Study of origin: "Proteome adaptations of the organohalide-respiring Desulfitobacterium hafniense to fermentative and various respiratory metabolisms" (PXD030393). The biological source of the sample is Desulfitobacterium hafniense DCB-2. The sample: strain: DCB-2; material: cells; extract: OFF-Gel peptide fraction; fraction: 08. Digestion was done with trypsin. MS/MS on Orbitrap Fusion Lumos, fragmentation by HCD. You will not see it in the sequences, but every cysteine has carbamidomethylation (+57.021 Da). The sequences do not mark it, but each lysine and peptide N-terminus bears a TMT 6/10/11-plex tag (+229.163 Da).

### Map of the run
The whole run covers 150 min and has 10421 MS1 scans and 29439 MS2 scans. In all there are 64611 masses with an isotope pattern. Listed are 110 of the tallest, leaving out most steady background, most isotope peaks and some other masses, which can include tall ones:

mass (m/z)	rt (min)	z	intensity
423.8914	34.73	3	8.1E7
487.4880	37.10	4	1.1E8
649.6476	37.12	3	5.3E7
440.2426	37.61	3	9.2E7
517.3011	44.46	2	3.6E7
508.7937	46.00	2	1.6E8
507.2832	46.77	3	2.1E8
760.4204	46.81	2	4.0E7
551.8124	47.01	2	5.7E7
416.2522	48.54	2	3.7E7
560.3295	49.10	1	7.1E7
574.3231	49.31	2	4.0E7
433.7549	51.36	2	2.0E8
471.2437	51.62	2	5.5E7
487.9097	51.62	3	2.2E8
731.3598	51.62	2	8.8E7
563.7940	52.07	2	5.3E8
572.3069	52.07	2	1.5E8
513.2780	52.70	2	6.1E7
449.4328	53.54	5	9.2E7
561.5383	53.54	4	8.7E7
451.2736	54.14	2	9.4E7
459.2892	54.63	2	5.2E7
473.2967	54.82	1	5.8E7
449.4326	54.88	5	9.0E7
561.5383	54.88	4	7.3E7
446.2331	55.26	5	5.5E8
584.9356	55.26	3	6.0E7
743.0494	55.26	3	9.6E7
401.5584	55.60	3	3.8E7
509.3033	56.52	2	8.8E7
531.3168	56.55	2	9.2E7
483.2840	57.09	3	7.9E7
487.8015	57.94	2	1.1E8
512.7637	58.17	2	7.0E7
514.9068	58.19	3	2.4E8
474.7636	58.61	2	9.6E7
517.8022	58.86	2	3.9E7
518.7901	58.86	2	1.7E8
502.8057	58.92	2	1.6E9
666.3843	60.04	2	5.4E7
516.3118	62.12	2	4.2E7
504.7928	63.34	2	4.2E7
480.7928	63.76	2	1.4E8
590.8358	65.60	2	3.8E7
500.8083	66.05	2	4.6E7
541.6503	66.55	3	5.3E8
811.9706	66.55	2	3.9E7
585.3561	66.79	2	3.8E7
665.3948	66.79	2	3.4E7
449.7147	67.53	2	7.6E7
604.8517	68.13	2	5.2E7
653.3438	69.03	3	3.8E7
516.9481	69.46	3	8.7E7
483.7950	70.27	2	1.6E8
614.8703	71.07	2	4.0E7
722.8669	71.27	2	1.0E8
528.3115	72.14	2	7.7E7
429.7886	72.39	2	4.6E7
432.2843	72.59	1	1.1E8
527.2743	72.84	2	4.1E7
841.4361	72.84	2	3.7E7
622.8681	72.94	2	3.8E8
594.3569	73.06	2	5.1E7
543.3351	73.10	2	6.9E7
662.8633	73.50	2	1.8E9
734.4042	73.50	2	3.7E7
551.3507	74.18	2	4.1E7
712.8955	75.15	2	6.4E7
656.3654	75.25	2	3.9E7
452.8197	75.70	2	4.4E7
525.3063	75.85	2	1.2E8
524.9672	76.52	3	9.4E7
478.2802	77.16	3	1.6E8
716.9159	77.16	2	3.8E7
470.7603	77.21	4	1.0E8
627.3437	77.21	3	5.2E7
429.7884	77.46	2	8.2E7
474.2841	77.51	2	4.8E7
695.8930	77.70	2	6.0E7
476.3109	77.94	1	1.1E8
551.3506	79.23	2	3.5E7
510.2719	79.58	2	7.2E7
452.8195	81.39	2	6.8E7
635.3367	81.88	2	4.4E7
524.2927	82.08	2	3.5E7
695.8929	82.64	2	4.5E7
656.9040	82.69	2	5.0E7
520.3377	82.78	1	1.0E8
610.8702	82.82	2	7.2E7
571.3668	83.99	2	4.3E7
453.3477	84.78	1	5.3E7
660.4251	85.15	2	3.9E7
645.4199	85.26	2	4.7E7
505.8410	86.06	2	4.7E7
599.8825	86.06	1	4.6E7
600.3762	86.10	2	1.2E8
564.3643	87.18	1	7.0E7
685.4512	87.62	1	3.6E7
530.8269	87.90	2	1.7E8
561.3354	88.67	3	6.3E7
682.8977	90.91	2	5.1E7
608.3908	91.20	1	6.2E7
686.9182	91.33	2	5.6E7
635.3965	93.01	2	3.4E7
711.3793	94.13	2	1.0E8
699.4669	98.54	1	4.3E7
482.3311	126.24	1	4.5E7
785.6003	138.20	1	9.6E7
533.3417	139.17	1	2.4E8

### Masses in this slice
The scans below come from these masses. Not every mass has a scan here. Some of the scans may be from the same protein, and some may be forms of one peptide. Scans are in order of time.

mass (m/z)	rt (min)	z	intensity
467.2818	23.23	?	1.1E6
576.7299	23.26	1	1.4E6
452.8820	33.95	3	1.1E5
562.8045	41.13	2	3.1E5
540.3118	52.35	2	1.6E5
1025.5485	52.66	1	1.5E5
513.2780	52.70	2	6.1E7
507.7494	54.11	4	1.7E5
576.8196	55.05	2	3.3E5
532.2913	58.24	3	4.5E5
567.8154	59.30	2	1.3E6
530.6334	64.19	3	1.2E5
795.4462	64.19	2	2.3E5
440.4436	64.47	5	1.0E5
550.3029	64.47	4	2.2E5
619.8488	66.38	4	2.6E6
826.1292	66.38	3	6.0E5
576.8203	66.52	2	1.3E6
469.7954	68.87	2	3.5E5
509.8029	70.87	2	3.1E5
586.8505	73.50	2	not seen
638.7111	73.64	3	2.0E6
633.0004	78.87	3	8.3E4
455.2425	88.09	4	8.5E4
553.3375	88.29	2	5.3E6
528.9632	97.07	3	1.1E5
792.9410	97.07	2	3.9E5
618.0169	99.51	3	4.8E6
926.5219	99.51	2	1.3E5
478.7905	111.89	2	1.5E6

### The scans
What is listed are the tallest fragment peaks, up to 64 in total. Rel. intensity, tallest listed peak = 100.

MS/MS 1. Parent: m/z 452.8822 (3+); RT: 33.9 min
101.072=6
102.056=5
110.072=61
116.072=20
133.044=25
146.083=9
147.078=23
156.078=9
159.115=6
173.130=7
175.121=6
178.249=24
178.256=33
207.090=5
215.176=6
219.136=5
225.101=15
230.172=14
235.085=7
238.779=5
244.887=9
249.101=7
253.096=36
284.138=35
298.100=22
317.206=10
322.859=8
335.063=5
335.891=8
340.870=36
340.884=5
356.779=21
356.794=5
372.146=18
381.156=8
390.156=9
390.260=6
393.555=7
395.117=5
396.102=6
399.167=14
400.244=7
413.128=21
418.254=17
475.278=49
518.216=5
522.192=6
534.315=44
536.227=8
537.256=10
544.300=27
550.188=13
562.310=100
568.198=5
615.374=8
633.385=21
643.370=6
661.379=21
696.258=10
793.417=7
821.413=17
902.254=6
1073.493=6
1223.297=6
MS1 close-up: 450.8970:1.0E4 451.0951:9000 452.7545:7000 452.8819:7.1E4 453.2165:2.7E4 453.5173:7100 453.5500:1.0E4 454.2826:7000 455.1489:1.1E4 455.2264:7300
Peak annotations:
* 147.078 = y1 +Q
* 284.138 = y2 +H
* 399.167 = y3 +D
* 536.227 = y4 +H
* 696.258 = y5 +C
* 317.206 = b1 +S
* 418.254 = b2 +T
* 475.278 = b3 +G
* 562.310 = b4 +S
* 661.379 = b5 +V
* 821.413 = b6 +C
* 1073.493 = b8 +HD
* 537.256 = b8^2
* 381.156 = y3-18
* 518.216 = y4-18
* 400.244 = b2-18
* 544.300 = b4-18
* 643.370 = b5-18
* 390.260 = a2
* 534.315 = a4
* 633.385 = a5
* 793.417 = a6
* 225.101 = internal HD-28
* 253.096 = internal HD
* 298.100 = internal CH
* 390.156 = internal HDH
* 413.128 = internal CHD
* 550.188 = internal CHDH
* 101.072 = imm(Q)
* 110.072 = imm(H)
* 133.044 = imm(C(cam))
* 230.172 = intact tag
Rank 1: STGSVCHDHQ
Chance of being right: 99%
Runners-up: none
Source protein: Dinitrogenase iron-molybdenum cofactor biosynthesis protein (Dhaf_1986, B8FRB1)

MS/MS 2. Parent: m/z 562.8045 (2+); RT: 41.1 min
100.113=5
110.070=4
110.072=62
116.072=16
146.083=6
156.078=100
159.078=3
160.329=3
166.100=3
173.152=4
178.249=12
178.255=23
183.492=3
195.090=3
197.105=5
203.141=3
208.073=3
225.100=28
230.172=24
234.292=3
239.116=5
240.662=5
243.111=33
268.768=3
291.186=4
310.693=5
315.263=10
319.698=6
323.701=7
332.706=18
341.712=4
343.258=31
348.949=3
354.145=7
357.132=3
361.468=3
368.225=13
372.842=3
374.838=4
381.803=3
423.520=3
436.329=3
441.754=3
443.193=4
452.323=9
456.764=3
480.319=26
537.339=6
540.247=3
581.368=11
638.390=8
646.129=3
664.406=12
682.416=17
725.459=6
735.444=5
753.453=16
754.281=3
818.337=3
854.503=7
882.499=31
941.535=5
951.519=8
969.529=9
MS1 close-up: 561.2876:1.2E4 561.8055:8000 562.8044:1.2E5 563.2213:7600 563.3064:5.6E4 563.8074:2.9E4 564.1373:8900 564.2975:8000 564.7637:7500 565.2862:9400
Peak annotations:
* 156.078 = y1 +H
* 243.111 = y2 +S
* 443.193 = y4 +AE
* 343.258 = b1 +L
* 480.319 = b2 +H
* 581.368 = b3 +T
* 682.416 = b4 +T
* 341.712 = b4^2
* 753.453 = b5 +A
* 882.499 = b6 +E
* 441.754 = b6^2
* 969.529 = b7 +S
* 225.100 = y2-18
* 354.145 = y3-18
* 664.406 = b4-18
* 332.706 = b4-18^2
* 735.444 = b5-18
* 368.225 = b5-18^2
* 951.519 = b7-18
* 315.263 = a1
* 452.323 = a2
* 725.459 = a5
* 854.503 = a6
* 941.535 = a7
* 239.116 = internal HT
* 110.072 = imm(H)
* 230.172 = intact tag
Rank 1: LHTTAESH
Chance of being right: 99%
Runners-up: none
Source protein: ATP-dependent 6-phosphofructokinase (pfkA, B8FUE2)

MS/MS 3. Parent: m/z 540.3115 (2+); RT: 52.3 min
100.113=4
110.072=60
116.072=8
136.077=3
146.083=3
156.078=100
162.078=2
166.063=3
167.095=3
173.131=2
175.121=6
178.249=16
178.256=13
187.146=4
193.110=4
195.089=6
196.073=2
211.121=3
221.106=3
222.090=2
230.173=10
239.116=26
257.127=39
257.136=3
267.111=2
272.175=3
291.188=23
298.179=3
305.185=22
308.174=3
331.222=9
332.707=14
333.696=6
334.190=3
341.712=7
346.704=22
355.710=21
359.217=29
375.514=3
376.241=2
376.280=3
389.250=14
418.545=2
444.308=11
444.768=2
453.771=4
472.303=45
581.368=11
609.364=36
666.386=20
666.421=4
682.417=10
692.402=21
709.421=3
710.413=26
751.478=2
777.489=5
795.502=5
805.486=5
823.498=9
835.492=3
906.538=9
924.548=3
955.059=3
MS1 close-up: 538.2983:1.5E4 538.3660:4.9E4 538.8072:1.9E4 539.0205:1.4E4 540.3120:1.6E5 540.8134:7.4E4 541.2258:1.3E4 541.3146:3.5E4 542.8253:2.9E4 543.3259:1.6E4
Peak annotations:
* 156.078 = y1 +H
* 257.127 = y2 +T
* 359.217 = b1 +E
* 472.303 = b2 +L
* 609.364 = b3 +H
* 710.413 = b4 +T
* 355.710 = b4^2
* 823.498 = b5 +I
* 924.548 = b6 +T
* 239.116 = y2-18
* 692.402 = b4-18
* 346.704 = b4-18^2
* 805.486 = b5-18
* 906.538 = b6-18
* 453.771 = b6-18^2
* 331.222 = a1
* 444.308 = a2
* 581.368 = a3
* 682.417 = a4
* 795.502 = a5
* 110.072 = imm(H)
* 230.173 = intact tag
Rank 1: ELHTITH
Chance of being right: 98%
Runners-up: none
Source protein: DNA repair protein RecN (Dhaf_3483, B8FQ40)

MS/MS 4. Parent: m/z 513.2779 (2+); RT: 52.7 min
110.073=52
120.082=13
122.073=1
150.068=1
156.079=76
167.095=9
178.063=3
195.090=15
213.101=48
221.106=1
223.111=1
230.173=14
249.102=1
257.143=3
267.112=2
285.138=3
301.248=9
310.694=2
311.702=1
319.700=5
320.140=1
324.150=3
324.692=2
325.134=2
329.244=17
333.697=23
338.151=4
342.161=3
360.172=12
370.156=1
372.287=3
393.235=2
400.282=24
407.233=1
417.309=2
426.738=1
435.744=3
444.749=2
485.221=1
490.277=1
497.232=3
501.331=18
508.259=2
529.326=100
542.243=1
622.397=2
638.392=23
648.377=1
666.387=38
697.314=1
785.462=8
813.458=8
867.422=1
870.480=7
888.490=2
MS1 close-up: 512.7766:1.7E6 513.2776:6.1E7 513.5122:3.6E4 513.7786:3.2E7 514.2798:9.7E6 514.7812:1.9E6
Peak annotations:
* 156.079 = y1 +H
* 213.101 = y2 +G
* 360.172 = y3 +F
* 497.232 = y4 +H
* 697.314 = y6 +AE
* 329.244 = b1 +V
* 400.282 = b2 +A
* 529.326 = b3 +E
* 666.387 = b4 +H
* 333.697 = b4^2
* 813.458 = b5 +F
* 407.233 = b5^2
* 870.480 = b6 +G
* 435.744 = b6^2
* 195.090 = y2-18
* 342.161 = y3-18
* 648.377 = b4-18
* 324.692 = b4-18^2
* 426.738 = b6-18^2
* 301.248 = a1
* 372.287 = a2
* 501.331 = a3
* 638.392 = a4
* 785.462 = a5
* 249.102 = internal EH-18
* 257.143 = internal HF-28
* 267.112 = internal EH
* 285.138 = internal HF
* 320.140 = internal AEH-18
* 338.151 = internal AEH
* 485.221 = internal AEHF
* 110.073 = imm(H)
* 120.082 = imm(F)
* 230.173 = intact tag
Rank 1: VAEHFGH
Chance of being right: 99%
Runners-up: none
Source protein: Dinitrogenase iron-molybdenum cofactor biosynthesis protein (Dhaf_1986, B8FRB1)

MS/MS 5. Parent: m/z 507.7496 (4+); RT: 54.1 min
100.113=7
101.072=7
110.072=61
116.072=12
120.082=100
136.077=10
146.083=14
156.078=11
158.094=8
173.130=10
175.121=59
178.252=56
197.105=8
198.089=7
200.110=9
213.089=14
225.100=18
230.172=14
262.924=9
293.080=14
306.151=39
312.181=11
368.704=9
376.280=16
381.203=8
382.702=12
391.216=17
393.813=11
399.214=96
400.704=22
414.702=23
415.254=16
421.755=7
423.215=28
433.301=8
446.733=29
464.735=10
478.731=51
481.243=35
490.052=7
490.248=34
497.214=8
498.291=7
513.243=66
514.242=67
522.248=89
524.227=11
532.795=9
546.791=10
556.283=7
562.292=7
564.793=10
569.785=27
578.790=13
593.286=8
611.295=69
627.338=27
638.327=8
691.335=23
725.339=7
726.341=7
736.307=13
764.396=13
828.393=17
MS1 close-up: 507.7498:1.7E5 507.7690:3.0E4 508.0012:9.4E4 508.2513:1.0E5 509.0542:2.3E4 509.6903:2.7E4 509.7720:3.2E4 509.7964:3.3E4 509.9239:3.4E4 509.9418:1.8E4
Peak annotations:
* 175.121 = y1 +R
* 312.181 = y2 +H
* 399.214 = y3 +S
* 200.110 = y3^2
* 514.242 = y4 +D
* 611.295 = y5 +P
* 306.151 = y5^2
* 725.339 = y6 +N
* 415.254 = b2 +GQ
* 562.292 = b3 +M[Oxidation]
* 691.335 = b4 +E
* 828.393 = b5 +H
* 414.702 = b5^2
* 478.731 = b6^2 +Q
* 522.248 = b7^2 +S
* 578.790 = b8^2 +L
* 158.094 = y1-17
* 381.203 = y3-18
* 497.214 = y4-17
* 593.286 = y5-18
* 498.291 = b3-64
* 627.338 = b4-64
* 764.396 = b5-64
* 513.243 = b7-18^2
* 569.785 = b8-18^2
* 197.105 = internal SH-28
* 213.089 = internal PD
* 225.100 = internal SH
* 101.072 = imm(Q)
* 110.072 = imm(H)
* 120.082 = imm(F)
* 230.172 = intact tag
Rank 1: GQM[Oxidation]EHQSLFNPDSHR
Chance of being right: 99%
Runners-up: none
Source protein: DNA repair protein RecN (Dhaf_3483, B8FQ40)

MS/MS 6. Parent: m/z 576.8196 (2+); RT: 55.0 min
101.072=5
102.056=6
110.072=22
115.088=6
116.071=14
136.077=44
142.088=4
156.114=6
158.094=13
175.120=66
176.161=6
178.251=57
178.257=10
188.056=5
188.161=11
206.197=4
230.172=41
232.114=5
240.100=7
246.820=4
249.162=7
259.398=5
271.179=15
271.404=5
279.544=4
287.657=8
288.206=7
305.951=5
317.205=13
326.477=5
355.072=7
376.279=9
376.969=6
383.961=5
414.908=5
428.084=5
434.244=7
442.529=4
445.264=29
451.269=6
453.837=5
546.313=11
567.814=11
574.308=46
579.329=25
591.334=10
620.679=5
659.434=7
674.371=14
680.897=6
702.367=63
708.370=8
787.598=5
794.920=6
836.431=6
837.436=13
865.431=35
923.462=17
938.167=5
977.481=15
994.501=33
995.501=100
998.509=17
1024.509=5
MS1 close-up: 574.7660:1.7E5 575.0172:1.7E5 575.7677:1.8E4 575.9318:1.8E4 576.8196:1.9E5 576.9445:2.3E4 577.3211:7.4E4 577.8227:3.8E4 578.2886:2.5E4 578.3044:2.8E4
Peak annotations:
* 175.120 = y1 +R
* 288.206 = y2 +L
* 451.269 = y3 +Y
* 579.329 = y4 +Q
* 708.370 = y5 +E
* 836.431 = y6 +Q
* 317.205 = b1 +S
* 445.264 = b2 +Q
* 574.308 = b3 +E
* 702.367 = b4 +Q
* 865.431 = b5 +Y
* 158.094 = y1-17
* 271.179 = y2-17
* 434.244 = y3-17
* 546.313 = a3
* 674.371 = a4
* 837.436 = a5
* 567.814 = precursor-18^2
* 101.072 = imm(Q)
* 102.056 = imm(E)
* 136.077 = imm(Y)
* 230.172 = intact tag
Rank 1: SQEQYLR
Chance of being right: 99%
Runners-up: none
Source protein: a variant or close relative of Anaerobic dimethyl sulfoxide reductase, A subunit, DmsA/YnfE family (Dhaf_0127, B8FZB3)

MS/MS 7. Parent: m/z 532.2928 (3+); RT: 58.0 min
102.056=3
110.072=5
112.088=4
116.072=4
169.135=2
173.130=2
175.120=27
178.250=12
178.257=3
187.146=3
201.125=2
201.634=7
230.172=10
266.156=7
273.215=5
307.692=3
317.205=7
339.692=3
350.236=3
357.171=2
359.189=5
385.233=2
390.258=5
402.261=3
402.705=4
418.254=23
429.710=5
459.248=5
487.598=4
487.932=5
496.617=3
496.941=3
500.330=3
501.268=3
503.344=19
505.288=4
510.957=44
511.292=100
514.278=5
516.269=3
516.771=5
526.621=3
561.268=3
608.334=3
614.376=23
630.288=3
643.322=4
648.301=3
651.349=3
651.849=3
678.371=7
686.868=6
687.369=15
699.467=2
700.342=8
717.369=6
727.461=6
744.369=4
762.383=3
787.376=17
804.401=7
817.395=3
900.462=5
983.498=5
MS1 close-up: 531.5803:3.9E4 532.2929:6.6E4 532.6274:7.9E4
Peak annotations:
* 175.120 = y1 +R
* 402.261 = y3 +AR
* 201.634 = y3^2
* 266.156 = y4^2 +E
* 717.369 = y6 +GE
* 359.189 = y6^2
* 804.401 = y7 +S
* 402.705 = y7^2
* 459.248 = y8^2 +L
* 317.205 = b1 +S
* 418.254 = b2 +T
* 678.371 = b4 +IM[Oxidation]
* 385.233 = y3-17
* 514.278 = y4-17
* 643.322 = y5-17
* 700.342 = y6-17
* 787.376 = y7-17
* 900.462 = y8-17
* 614.376 = b4-64
* 727.461 = b5-64
* 390.258 = a2
* 503.344 = a3
* 510.957 = precursor-64^3
* 102.056 = imm(E)
* 112.088 = imm(R-17)
* 230.172 = intact tag
Rank 1: STIM[Oxidation]LSGEEARR
Chance of being right: 99%
Runners-up: none
Source protein: 60 kDa chaperonin (Dhaf_0740, B8FW18)

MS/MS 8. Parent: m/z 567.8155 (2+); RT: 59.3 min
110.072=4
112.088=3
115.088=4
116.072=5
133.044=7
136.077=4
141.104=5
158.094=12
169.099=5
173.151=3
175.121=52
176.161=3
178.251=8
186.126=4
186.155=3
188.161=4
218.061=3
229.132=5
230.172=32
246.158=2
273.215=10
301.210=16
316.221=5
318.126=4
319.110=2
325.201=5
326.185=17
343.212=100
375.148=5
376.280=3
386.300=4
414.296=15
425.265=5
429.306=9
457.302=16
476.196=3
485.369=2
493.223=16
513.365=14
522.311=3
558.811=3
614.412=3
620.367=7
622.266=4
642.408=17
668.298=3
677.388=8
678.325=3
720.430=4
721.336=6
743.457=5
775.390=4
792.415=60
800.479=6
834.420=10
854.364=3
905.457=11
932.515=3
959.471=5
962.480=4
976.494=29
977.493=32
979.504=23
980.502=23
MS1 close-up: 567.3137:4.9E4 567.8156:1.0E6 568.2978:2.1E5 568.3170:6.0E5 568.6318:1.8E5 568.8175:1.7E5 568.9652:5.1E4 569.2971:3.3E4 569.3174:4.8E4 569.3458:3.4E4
Peak annotations:
* 175.121 = y1 +R
* 493.223 = y4 +TGC
* 622.266 = y5 +E
* 721.336 = y6 +V
* 834.420 = y7 +L
* 301.210 = b1 +A
* 414.296 = b2 +L
* 513.365 = b3 +V
* 642.408 = b4 +E
* 743.457 = b5 +T
* 800.479 = b6 +G
* 158.094 = y1-17
* 318.126 = y2-17
* 375.148 = y3-17
* 476.196 = y4-17
* 273.215 = a1
* 386.300 = a2
* 485.369 = a3
* 614.412 = a4
* 558.811 = precursor-18^2
* 319.110 = internal TGC
* 112.088 = imm(R-17)
* 133.044 = imm(C(cam))
* 230.172 = intact tag
Rank 1: ALVETGCR
Chance of being right: 99%
Runners-up: none
Source protein: tRNA-2-methylthio-N(6)-dimethylallyladenosine synthase (miaB, Q24X58)

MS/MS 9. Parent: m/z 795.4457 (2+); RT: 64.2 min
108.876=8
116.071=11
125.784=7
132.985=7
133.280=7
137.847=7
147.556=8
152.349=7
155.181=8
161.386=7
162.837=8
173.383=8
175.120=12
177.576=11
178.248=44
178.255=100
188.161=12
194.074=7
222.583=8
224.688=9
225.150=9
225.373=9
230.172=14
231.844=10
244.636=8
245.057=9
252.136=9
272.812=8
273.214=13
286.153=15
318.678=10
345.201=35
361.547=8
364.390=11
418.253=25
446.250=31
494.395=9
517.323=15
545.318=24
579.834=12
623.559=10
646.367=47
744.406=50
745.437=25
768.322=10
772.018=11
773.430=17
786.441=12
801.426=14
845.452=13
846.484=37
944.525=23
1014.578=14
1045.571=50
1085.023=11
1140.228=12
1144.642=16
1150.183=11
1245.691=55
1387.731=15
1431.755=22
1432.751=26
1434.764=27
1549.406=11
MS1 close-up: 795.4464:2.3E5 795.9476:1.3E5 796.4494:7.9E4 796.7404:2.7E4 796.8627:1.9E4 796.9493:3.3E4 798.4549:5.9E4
Peak annotations:
* 175.120 = y1 +R
* 744.406 = y8
* 845.452 = y9 +T
* 944.525 = y10 +V
* 1045.571 = y11 +T
* 1144.642 = y12 +V
* 1245.691 = y13 +T
* 345.201 = b1 +D
* 446.250 = b2 +T
* 545.318 = b3 +V
* 646.367 = b4 +T
* 745.437 = b5 +V
* 846.484 = b6 +T
* 1014.578 = b8 +PA
* 286.153 = y3-17
* 418.253 = a2
* 517.323 = a3
* 786.441 = precursor-18^2
* 230.172 = intact tag
Rank 1: DTVTVTPATTAGAR
Chance of being right: 99%
Runners-up: none
Source protein: DEAD/H associated domain protein (Dhaf_1574, B8FP99)

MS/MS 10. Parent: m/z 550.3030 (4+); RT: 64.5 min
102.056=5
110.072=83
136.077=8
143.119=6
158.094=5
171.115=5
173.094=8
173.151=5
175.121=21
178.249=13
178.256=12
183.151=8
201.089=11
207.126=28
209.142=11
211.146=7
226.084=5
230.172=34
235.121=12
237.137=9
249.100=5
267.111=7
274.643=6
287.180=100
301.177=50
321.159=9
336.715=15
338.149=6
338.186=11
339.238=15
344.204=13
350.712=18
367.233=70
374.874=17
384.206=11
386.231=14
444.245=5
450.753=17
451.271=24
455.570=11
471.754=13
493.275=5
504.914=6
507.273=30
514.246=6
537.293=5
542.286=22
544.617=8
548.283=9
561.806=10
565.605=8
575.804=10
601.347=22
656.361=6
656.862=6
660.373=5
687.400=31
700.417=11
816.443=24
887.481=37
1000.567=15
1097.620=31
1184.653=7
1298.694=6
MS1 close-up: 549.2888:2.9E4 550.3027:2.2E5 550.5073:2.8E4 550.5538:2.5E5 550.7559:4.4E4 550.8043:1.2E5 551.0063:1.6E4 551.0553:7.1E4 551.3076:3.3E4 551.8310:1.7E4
Peak annotations:
* 175.121 = y1 +R
* 338.186 = y2 +Y
* 451.271 = y3 +L
* 687.400 = y5 +HV
* 344.204 = y5^2
* 816.443 = y6 +E
* 887.481 = y7 +A
* 444.245 = y7^2
* 1000.567 = y8 +L
* 1097.620 = y9 +P
* 1184.653 = y10 +S
* 1298.694 = y11 +N
* 367.233 = b1 +H
* 601.347 = b3 +PH
* 301.177 = b3^2
* 700.417 = b4 +V
* 350.712 = b4^2
* 386.231 = b5^2 +A
* 450.753 = b6^2 +E
* 656.361 = b10^2
* 158.094 = y1-17
* 321.159 = y2-17
* 542.286 = b8-18^2
* 339.238 = a1
* 143.119 = internal VA-28
* 171.115 = internal VA
* 173.094 = internal AE-28
* 183.151 = internal PL-28
* 201.089 = internal AE
* 207.126 = internal PH-28
* 209.142 = internal HV-28
* 211.146 = internal PL
* 235.121 = internal PH
* 237.137 = internal HV
* 249.100 = internal EH-18
* 267.111 = internal EH
* 338.149 = internal AEH
* 102.056 = imm(E)
* 110.072 = imm(H)
* 136.077 = imm(Y)
* 230.172 = intact tag
* 656.862 = b10^2 iso1
Rank 1: HPHVAENSPLAEHVLYR
Chance of being right: 99%
Runners-up: none
Source protein: GCN5-related N-acetyltransferase (Dhaf_3943, B8FSG9)

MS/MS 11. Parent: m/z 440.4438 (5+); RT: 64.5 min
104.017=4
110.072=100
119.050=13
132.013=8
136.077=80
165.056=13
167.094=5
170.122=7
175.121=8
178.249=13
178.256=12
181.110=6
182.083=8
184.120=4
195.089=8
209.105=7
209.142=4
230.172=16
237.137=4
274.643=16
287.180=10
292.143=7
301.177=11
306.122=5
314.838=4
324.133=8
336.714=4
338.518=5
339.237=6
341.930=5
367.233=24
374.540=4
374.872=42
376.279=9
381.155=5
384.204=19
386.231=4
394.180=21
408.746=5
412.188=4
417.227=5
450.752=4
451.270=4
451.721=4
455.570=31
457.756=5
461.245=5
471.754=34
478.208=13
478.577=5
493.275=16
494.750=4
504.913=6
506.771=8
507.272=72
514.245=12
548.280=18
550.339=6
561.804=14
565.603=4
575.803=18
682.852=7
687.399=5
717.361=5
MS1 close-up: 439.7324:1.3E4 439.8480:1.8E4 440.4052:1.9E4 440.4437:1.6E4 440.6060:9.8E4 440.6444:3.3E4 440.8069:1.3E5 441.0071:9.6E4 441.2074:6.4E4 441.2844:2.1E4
The same neutral mass as scan 10, at another charge and at about the same time. The peaks in common include that scan's b1, b3^2, b5^2, b6^2, y1, y3 and y5.
Peak annotations:
* 175.121 = y1 +R
* 451.270 = y3 +LY
* 550.339 = y4 +V
* 687.399 = y5 +H
* 367.233 = b1 +H
* 184.120 = b1^2
* 301.177 = b3^2 +PH
* 386.231 = b5^2 +VA
* 450.752 = b6^2 +E
* 339.237 = a1
* 110.072 = imm(H)
* 136.077 = imm(Y)
* 230.172 = intact tag
Rank 1: HPHVAENSPLAEHVLYR
Chance of being right: 99%
Runners-up: none
Source protein: GCN5-related N-acetyltransferase (Dhaf_3943, B8FSG9)

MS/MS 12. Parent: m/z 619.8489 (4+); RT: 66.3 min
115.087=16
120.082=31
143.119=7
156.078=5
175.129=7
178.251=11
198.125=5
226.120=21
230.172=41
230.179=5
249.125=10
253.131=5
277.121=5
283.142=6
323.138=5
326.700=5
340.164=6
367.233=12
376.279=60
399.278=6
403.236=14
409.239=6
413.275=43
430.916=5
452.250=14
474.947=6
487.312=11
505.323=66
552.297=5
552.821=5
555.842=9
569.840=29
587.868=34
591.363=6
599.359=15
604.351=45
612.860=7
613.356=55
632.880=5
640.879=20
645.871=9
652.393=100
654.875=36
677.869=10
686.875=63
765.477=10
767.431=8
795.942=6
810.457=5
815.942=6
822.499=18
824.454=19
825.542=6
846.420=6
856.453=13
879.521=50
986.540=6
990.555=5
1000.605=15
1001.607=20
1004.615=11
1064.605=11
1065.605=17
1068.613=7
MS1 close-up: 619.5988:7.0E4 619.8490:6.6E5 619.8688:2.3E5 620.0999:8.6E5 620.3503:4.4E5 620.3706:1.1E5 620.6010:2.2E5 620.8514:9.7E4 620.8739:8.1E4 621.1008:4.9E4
Peak annotations:
* 376.279 = y1 +K
* 505.323 = y2 +E
* 652.393 = y3 +F
* 326.700 = y3^2
* 765.477 = y4 +I
* 822.499 = y5 +G
* 879.521 = y6 +G
* 552.821 = y8^2 +PQ
* 367.233 = b1 +H
* 825.542 = b3 +TK
* 413.275 = b3^2
* 569.840 = b6^2 +PSQ[Deamidated]
* 613.356 = b7^2 +S
* 409.239 = b7^3
* 686.875 = b8^2 +M[Oxidation]
* 552.297 = b11^3 +PQG
* 856.453 = b12^2 +G
* 487.312 = y2-18
* 403.236 = y5-17^2
* 990.555 = y7-17
* 604.351 = b7-18^2
* 677.869 = b8-18^2
* 198.125 = internal PQ-28
* 226.120 = internal PQ
* 249.125 = internal FE-28
* 277.121 = internal FE
* 283.142 = internal PQG
* 340.164 = internal PQGG
* 120.082 = imm(F)
* 230.172 = intact tag
Rank 1: HTKPSQ[Deamidated]SM[Oxidation]PQGGIFEK
Chance of being right: 95%
Runners-up: none
Source protein: Large ribosomal subunit protein uL24 (rplX, Q250M1)

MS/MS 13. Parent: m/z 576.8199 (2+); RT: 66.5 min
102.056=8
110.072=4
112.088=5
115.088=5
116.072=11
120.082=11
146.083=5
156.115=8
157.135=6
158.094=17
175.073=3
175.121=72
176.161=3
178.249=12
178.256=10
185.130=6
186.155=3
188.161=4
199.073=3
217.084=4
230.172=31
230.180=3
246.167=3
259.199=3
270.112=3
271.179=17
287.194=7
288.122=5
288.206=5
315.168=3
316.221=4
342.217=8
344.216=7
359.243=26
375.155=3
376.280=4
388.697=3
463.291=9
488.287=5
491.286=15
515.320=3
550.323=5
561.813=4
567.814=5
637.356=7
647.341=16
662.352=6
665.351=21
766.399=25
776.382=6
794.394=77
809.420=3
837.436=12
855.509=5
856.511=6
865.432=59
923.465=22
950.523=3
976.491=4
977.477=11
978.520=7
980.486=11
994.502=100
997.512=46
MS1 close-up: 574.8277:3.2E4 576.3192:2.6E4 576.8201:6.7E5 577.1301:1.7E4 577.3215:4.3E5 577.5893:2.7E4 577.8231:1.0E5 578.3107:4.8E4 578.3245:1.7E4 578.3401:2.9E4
Peak annotations:
* 175.121 = y1 +R
* 288.206 = y2 +L
* 359.243 = y3 +A
* 488.287 = y4 +E
* 662.352 = y6 +SS
* 809.420 = y7 +F
* 287.194 = b1 +G
* 344.216 = b2 +G
* 491.286 = b3 +F
* 665.351 = b5 +SS
* 794.394 = b6 +E
* 865.432 = b7 +A
* 978.520 = b8 +L
* 158.094 = y1-17
* 271.179 = y2-17
* 342.217 = y3-17
* 647.341 = b5-18
* 776.382 = b6-18
* 259.199 = a1
* 316.221 = a2
* 463.291 = a3
* 637.356 = a5
* 766.399 = a6
* 837.436 = a7
* 950.523 = a8
* 567.814 = precursor-18^2
* 157.135 = internal AL-28
* 175.073 = internal SS
* 185.130 = internal AL
* 199.073 = internal SE-18
* 217.084 = internal SE
* 270.112 = internal SEA-18
* 288.122 = internal SEA
* 375.155 = internal SSEA
* 102.056 = imm(E)
* 112.088 = imm(R-17)
* 120.082 = imm(F)
* 230.172 = intact tag
Rank 1: GGFSSEALR
Chance of being right: 99%
Runners-up: none
Source protein: Acetyl-coenzyme A synthetase (acsA, B8FTY5)

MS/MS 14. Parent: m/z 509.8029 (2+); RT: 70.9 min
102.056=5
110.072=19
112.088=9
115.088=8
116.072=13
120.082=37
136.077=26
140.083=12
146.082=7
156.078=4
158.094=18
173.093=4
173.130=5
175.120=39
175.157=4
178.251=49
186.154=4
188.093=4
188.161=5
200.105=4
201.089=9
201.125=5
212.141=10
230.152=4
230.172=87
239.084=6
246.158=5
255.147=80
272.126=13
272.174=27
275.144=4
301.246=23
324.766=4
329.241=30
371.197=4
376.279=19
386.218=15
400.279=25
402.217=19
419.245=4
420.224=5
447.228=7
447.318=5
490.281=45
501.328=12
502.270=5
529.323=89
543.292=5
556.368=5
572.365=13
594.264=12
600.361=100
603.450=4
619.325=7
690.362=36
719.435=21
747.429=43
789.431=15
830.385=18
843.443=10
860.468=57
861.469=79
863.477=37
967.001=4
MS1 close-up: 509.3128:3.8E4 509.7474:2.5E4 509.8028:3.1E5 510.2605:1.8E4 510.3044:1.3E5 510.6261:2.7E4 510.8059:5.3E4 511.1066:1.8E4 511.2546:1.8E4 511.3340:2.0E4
Peak annotations:
* 175.120 = y1 +R
* 272.174 = y2 +P
* 419.245 = y3 +F
* 490.281 = y4 +A
* 619.325 = y5 +E
* 690.362 = y6 +A
* 329.241 = b1 +V
* 400.279 = b2 +A
* 529.323 = b3 +E
* 600.361 = b4 +A
* 747.429 = b5 +F
* 158.094 = y1-17
* 255.147 = y2-17
* 402.217 = y3-17
* 301.246 = a1
* 501.328 = a3
* 572.365 = a4
* 719.435 = a5
* 173.093 = internal AE-28
* 201.089 = internal AE
* 272.126 = internal AEA
* 102.056 = imm(E)
* 112.088 = imm(R-17)
* 120.082 = imm(F)
* 230.172 = intact tag
Rank 1: VAEAFPR
Chance of being right: 99%
Runners-up: none
Source protein: Xylose isomerase domain protein TIM barrel (Dhaf_4027, B8FT21)

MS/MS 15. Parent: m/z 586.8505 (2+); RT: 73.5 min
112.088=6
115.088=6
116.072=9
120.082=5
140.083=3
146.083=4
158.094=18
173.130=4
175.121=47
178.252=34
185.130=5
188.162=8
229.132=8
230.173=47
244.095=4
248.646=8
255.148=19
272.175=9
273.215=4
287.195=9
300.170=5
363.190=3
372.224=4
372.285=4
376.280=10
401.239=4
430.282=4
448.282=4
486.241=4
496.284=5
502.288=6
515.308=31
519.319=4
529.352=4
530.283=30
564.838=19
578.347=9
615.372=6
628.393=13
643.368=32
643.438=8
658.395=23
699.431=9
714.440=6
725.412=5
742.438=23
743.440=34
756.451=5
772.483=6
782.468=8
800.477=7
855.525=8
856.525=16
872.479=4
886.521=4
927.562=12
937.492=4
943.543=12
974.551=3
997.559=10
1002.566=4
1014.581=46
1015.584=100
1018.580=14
Peak annotations:
* 175.121 = y1 +R
* 272.175 = y2 +P
* 658.395 = y6
* 287.195 = b1 +G
* 515.308 = b3 +ID
* 628.393 = b4 +L
* 699.431 = b5 +A
* 800.477 = b6 +T
* 158.094 = y1-17
* 255.148 = y2-17
* 782.468 = b6-18
* 372.285 = a2
* 772.483 = a6
* 112.088 = imm(R-17)
* 230.173 = intact tag
Rank 1: GIDLATTPR
Chance of being right: 99%
Runners-up: none
Source protein: DUF445 domain-containing protein (Dhaf_4524, B8FWM7)

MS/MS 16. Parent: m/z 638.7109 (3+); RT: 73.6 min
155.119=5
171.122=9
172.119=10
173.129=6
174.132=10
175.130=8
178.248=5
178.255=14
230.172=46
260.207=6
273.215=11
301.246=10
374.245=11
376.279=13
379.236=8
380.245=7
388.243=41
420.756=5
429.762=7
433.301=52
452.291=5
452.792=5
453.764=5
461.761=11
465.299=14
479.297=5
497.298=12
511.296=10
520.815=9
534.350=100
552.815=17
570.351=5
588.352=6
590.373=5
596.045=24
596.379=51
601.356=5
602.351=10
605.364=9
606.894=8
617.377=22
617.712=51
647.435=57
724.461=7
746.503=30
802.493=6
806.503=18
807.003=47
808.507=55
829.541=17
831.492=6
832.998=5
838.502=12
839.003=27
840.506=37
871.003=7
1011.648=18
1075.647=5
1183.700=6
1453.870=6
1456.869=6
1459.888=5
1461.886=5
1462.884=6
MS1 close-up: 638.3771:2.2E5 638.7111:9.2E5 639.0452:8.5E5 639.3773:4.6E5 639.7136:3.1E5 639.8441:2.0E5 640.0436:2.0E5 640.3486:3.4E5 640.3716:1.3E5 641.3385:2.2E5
Peak annotations:
* 376.279 = y1 +K
* 433.301 = y2 +G
* 534.350 = y3 +T
* 647.435 = y4 +I
* 746.503 = y5 +V
* 380.245 = b3^2 +KGD
* 461.761 = b4^2 +M[Dioxidation]
* 511.296 = b5^2 +V
* 829.541 = y6-64
* 617.377 = precursor-64^3
* 230.172 = intact tag
Rank 1: KGDM[Dioxidation]VM[Oxidation]VITGK
Chance of being right: 90%
Runners-up: none
Source protein: Large ribosomal subunit protein uL24 (rplX, Q250M1)

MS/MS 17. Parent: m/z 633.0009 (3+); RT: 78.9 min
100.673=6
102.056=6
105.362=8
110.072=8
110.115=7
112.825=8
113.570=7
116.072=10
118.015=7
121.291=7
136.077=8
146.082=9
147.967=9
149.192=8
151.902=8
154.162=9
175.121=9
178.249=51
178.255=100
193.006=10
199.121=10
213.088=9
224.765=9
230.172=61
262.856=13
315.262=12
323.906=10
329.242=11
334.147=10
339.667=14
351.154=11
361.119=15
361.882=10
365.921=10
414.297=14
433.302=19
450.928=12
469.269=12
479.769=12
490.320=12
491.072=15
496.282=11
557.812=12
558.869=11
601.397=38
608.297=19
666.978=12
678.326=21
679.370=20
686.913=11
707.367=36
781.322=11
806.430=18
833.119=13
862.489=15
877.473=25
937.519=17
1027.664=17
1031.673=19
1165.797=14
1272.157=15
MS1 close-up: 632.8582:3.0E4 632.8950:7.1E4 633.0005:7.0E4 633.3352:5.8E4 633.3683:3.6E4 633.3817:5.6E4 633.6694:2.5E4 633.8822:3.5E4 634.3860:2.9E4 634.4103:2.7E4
Peak annotations:
* 175.121 = y1 +R
* 678.326 = y6
* 339.667 = y6^2
* 608.297 = b3 +TM[Dioxidation]N
* 707.367 = b4 +V
* 806.430 = b5 +V
* 877.473 = b6 +A
* 679.370 = a4
* 102.056 = imm(E)
* 136.077 = imm(Y)
* 230.172 = intact tag
Rank 1: TM[Dioxidation]NVVAIQTPGYGER
Chance of being right: 40%
Runners-up: something else (confidence 60%)
Source protein: 60 kDa chaperonin (Dhaf_0740, B8FW18), if the peptide is right

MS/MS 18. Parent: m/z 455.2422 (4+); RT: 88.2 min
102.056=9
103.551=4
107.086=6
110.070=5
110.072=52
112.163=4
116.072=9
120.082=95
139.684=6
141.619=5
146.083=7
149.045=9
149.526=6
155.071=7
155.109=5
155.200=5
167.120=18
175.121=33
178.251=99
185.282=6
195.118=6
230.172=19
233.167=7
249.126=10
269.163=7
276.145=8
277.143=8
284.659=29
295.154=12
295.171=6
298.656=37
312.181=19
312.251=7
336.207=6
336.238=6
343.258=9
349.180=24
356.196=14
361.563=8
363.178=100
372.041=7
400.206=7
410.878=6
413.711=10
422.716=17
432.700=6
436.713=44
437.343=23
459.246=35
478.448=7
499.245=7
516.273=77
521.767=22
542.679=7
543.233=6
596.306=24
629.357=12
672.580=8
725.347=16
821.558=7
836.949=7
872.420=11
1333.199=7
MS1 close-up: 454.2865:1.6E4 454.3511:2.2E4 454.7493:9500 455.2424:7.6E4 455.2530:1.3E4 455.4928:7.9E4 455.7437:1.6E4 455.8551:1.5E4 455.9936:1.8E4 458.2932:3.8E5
Peak annotations:
* 175.121 = y1 +R
* 312.181 = y2 +H
* 516.273 = y4 +GF
* 629.357 = y5 +I
* 459.246 = b2 +DN
* 596.306 = b3 +H
* 298.656 = b3^2
* 725.347 = b4 +E
* 363.178 = b4^2
* 872.420 = b5 +F
* 436.713 = b5^2
* 521.767 = b7^2 +IG
* 295.154 = y2-17
* 499.245 = y4-17
* 102.056 = imm(E)
* 110.072 = imm(H)
* 120.082 = imm(F)
* 230.172 = intact tag
Rank 1: DNHEFIGFIGFHR
Chance of being right: 99%
Runners-up: none
Source protein: GCN5-related N-acetyltransferase (Dhaf_3943, B8FSG9)

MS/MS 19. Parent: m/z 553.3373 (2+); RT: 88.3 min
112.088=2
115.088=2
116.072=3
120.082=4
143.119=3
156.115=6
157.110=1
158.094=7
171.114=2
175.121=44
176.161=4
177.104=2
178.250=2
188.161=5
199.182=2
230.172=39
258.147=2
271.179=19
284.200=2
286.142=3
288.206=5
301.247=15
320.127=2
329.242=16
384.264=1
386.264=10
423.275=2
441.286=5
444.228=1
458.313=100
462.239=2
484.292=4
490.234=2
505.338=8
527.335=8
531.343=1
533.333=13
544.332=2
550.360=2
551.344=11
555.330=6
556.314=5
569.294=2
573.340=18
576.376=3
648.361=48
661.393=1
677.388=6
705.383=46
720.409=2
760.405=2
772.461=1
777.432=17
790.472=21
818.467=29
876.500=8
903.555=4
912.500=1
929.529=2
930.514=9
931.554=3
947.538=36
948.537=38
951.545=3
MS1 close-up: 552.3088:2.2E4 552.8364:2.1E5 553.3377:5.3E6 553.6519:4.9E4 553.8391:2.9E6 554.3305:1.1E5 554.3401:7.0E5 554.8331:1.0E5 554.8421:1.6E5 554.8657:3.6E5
Peak annotations:
* 175.121 = y1 +R
* 288.206 = y2 +I
* 458.313 = y4 +GI
* 573.340 = y5 +N[Deamidated]
* 720.409 = y6 +F
* 777.432 = y7 +G
* 329.242 = b1 +V
* 386.264 = b2 +G
* 533.333 = b3 +F
* 648.361 = b4 +N[Deamidated]
* 705.383 = b5 +G
* 818.467 = b6 +I
* 931.554 = b7 +I
* 157.110 = y1-18
* 158.094 = y1-17
* 271.179 = y2-17
* 384.264 = y3-17
* 441.286 = y4-17
* 556.314 = y5-17
* 760.405 = y7-17
* 301.247 = a1
* 505.338 = a3
* 677.388 = a5
* 790.472 = a6
* 903.555 = a7
* 544.332 = precursor-18^2
* 143.119 = internal GI-28
* 171.114 = internal GI
* 284.200 = internal GII
* 286.142 = internal N[Deamidated]GI
* 320.127 = internal GFN[Deamidated]
* 112.088 = imm(R-17)
* 120.082 = imm(F)
* 230.172 = intact tag
Rank 1: VGFN[Deamidated]GIIR
Chance of being right: 99%
Runners-up: none
Source protein: 60 kDa chaperonin (Dhaf_0740, B8FW18)

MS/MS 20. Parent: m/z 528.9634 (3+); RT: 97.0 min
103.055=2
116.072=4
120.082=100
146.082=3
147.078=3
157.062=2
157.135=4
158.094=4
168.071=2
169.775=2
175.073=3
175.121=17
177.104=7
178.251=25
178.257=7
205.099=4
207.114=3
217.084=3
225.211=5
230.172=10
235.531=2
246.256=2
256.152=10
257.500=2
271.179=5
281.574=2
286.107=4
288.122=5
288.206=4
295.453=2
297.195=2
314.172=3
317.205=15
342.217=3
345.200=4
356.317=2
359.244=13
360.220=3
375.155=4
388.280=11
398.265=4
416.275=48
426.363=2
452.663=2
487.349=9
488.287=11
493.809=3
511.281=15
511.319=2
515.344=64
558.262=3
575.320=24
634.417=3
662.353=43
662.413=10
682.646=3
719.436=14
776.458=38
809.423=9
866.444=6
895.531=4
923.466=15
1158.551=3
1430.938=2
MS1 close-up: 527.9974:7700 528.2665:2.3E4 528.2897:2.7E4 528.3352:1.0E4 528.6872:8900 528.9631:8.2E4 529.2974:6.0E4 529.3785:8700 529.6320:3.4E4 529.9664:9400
Compared with scan 13, this peptide measures about 432.24 Da heavier. Shared peaks include that scan's y1, y2, y3, y4, y6 and y7. Shifted by that mass: that scan's b1 to 719.436 (b5 here), b2 to 776.458 (b6 here).
Peak annotations:
* 175.121 = y1 +R
* 288.206 = y2 +L
* 359.244 = y3 +A
* 488.287 = y4 +E
* 575.320 = y5 +S
* 662.353 = y6 +S
* 809.423 = y7 +F
* 866.444 = y8 +G
* 923.466 = y9 +G
* 317.205 = b1 +S
* 416.275 = b2 +V
* 515.344 = b3 +V
* 662.413 = b4 +F
* 719.436 = b5 +G
* 776.458 = b6 +G
* 158.094 = y1-17
* 271.179 = y2-17
* 342.217 = y3-17
* 398.265 = b2-18
* 388.280 = a2
* 487.349 = a3
* 634.417 = a4
* 147.078 = internal SS-28
* 157.062 = internal SS-18
* 175.073 = internal SS
* 177.104 = internal FG-28
* 205.099 = internal FG
* 217.084 = internal SE
* 288.122 = internal SEA
* 314.172 = internal EAL
* 375.155 = internal SSEA
* 120.082 = imm(F)
* 230.172 = intact tag
Rank 1: SVVFGGFSSEALR
Chance of being right: 99%
Runners-up: none
Source protein: Acetyl-coenzyme A synthetase (acsA, B8FTY5)

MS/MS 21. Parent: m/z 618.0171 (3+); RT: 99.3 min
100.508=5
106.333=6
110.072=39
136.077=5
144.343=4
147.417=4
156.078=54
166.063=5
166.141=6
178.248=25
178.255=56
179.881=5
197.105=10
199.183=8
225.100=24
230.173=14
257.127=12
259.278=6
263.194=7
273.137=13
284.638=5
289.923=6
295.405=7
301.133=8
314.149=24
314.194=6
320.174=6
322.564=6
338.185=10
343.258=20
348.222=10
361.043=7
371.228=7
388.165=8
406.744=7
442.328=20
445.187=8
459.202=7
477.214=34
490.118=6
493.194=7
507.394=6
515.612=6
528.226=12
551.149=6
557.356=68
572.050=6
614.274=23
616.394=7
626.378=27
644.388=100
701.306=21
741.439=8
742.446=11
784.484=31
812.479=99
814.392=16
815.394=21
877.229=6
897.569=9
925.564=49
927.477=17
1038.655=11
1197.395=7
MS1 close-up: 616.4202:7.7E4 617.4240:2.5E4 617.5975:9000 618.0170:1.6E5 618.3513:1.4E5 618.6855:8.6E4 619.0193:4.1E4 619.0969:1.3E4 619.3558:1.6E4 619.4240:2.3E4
Peak annotations:
* 156.078 = y1 +H
* 257.127 = y2 +T
* 314.149 = y3 +G
* 477.214 = y4 +Y
* 614.274 = y5 +H
* 701.306 = y6 +S
* 814.392 = y7 +L
* 927.477 = y8 +I
* 343.258 = b1 +L
* 442.328 = b2 +V
* 557.356 = b3 +D
* 644.388 = b4 +S
* 741.439 = b5 +P
* 812.479 = b6 +A
* 925.564 = b7 +I
* 1038.655 = b8 +I
* 459.202 = y4-18
* 626.378 = b4-18
* 616.394 = a4
* 784.484 = a6
* 897.569 = a7
* 197.105 = internal SH-28
* 225.100 = internal SH
* 273.137 = internal HY-28
* 301.133 = internal HY
* 320.174 = internal LSH-18
* 338.185 = internal LSH
* 388.165 = internal SHY
* 445.187 = internal SHYG
* 110.072 = imm(H)
* 136.077 = imm(Y)
* 230.173 = intact tag
Rank 1: LVDSPAIILSHYGTH
Chance of being right: 99%
Runners-up: none
Source protein: Chaperone protein HtpG (htpG, Q24VT7)

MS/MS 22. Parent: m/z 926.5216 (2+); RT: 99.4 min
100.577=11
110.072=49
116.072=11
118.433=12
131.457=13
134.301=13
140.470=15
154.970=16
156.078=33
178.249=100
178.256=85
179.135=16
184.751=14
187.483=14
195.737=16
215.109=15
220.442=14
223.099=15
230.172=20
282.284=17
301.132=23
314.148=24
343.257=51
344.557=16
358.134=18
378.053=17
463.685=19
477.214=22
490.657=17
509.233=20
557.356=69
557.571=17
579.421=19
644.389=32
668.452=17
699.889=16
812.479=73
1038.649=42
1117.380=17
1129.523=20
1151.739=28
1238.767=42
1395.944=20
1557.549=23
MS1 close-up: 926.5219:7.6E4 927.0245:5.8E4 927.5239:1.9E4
The same neutral mass as scan 21, in a different charge state and at about the same time. The peaks in common include scan 21's b1, b3, b4, b6, b8, y1, y3 and y4.
Peak annotations:
* 156.078 = y1 +H
* 314.148 = y3 +GT
* 477.214 = y4 +Y
* 343.257 = b1 +L
* 557.356 = b3 +VD
* 644.389 = b4 +S
* 812.479 = b6 +PA
* 1038.649 = b8 +II
* 1151.739 = b9 +L
* 1238.767 = b10 +S
* 110.072 = imm(H)
* 230.172 = intact tag
Rank 1: LVDSPAIILSHYGTH
Chance of being right: 99%
Runners-up: none
Source protein: Chaperone protein HtpG (htpG, Q24VT7)

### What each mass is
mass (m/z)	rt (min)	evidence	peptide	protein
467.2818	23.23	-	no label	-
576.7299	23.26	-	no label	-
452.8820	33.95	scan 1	STGSVCHDHQ	Dinitrogenase iron-molybdenum cofactor biosynthesis protein (B8FRB1)
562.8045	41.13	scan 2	LHTTAESH	pfkA
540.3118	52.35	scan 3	ELHTITH	DNA repair protein RecN (B8FQ40)
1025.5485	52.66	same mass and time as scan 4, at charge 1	VAEHFGH	Dinitrogenase iron-molybdenum cofactor biosynthesis protein (B8FRB1)
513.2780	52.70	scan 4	VAEHFGH	Dinitrogenase iron-molybdenum cofactor biosynthesis protein (B8FRB1)
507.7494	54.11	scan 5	GQM[Oxidation]EHQSLFNPDSHR	DNA repair protein RecN (B8FQ40)
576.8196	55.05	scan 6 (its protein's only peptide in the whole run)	SQEQYLR	a variant or close relative of Anaerobic dimethyl sulfoxide reductase, A subunit, DmsA/YnfE family (B8FZB3) (rests on one peptide)
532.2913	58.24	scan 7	STIM[Oxidation]LSGEEARR	60 kDa chaperonin (B8FW18)
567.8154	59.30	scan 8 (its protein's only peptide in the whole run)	ALVETGCR	miaB (rests on one peptide)
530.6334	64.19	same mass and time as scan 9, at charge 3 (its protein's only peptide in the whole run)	DTVTVTPATTAGAR	DEAD/H associated domain protein (B8FP99) (rests on one peptide)
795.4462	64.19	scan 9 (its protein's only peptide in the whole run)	DTVTVTPATTAGAR	DEAD/H associated domain protein (B8FP99) (rests on one peptide)
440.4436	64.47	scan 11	HPHVAENSPLAEHVLYR	GCN5-related N-acetyltransferase (B8FSG9)
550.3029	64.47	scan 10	HPHVAENSPLAEHVLYR	GCN5-related N-acetyltransferase (B8FSG9)
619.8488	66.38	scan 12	HTKPSQ[Deamidated]SM[Oxidation]PQGGIFEK	rplX
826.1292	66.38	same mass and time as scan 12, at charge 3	HTKPSQ[Deamidated]SM[Oxidation]PQGGIFEK	rplX
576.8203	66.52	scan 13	GGFSSEALR	acsA
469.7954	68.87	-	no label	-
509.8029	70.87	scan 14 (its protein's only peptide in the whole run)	VAEAFPR	Xylose isomerase domain protein TIM barrel (B8FT21) (rests on one peptide)
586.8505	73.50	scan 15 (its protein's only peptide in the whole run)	GIDLATTPR	DUF445 domain-containing protein (B8FWM7) (rests on one peptide)
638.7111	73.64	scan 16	KGDM[Dioxidation]VM[Oxidation]VITGK	rplX
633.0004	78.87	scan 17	TM[Dioxidation]NVVAIQTPGYGER (only a guess)	60 kDa chaperonin (B8FW18), if the peptide is right
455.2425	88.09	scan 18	DNHEFIGFIGFHR	GCN5-related N-acetyltransferase (B8FSG9)
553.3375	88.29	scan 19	VGFN[Deamidated]GIIR	60 kDa chaperonin (B8FW18)
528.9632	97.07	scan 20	SVVFGGFSSEALR	acsA
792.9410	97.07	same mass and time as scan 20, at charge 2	SVVFGGFSSEALR	acsA
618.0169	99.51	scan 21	LVDSPAIILSHYGTH	htpG
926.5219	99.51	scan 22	LVDSPAIILSHYGTH	htpG
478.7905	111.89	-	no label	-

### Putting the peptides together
- Scans 1 and 4: 2 peptides of Dinitrogenase iron-molybdenum cofactor biosynthesis protein (Dhaf_1986, B8FRB1). These scans cover residues 13-19 and 103-112 of its 119 residues.
- Scans 3 and 5: 2 peptides of DNA repair protein RecN (Dhaf_3483, B8FQ40). These scans cover residues 129-143 and 334-340 of its 555 residues.
- Scans 7 and 19: 2 peptides of 60 kDa chaperonin (Dhaf_0740, B8FW18). These scans cover residues 2-13 and 167-174 of its 523 residues. Scan 17 may belong here too.
- Scans 10, 11 and 18: 2 peptides of GCN5-related N-acetyltransferase (Dhaf_3943, B8FSG9). These scans cover residues 68-80 and 155-171 of its 181 residues.
- Scans 12 and 16: 2 peptides of Large ribosomal subunit protein uL24 (rplX, Q250M1). These scans cover residues 12-22 and 51-66 of its 112 residues.
- Scans 13 and 20: 2 peptides of Acetyl-coenzyme A synthetase (acsA, B8FTY5). These scans cover residues 160-172 of its 643 residues.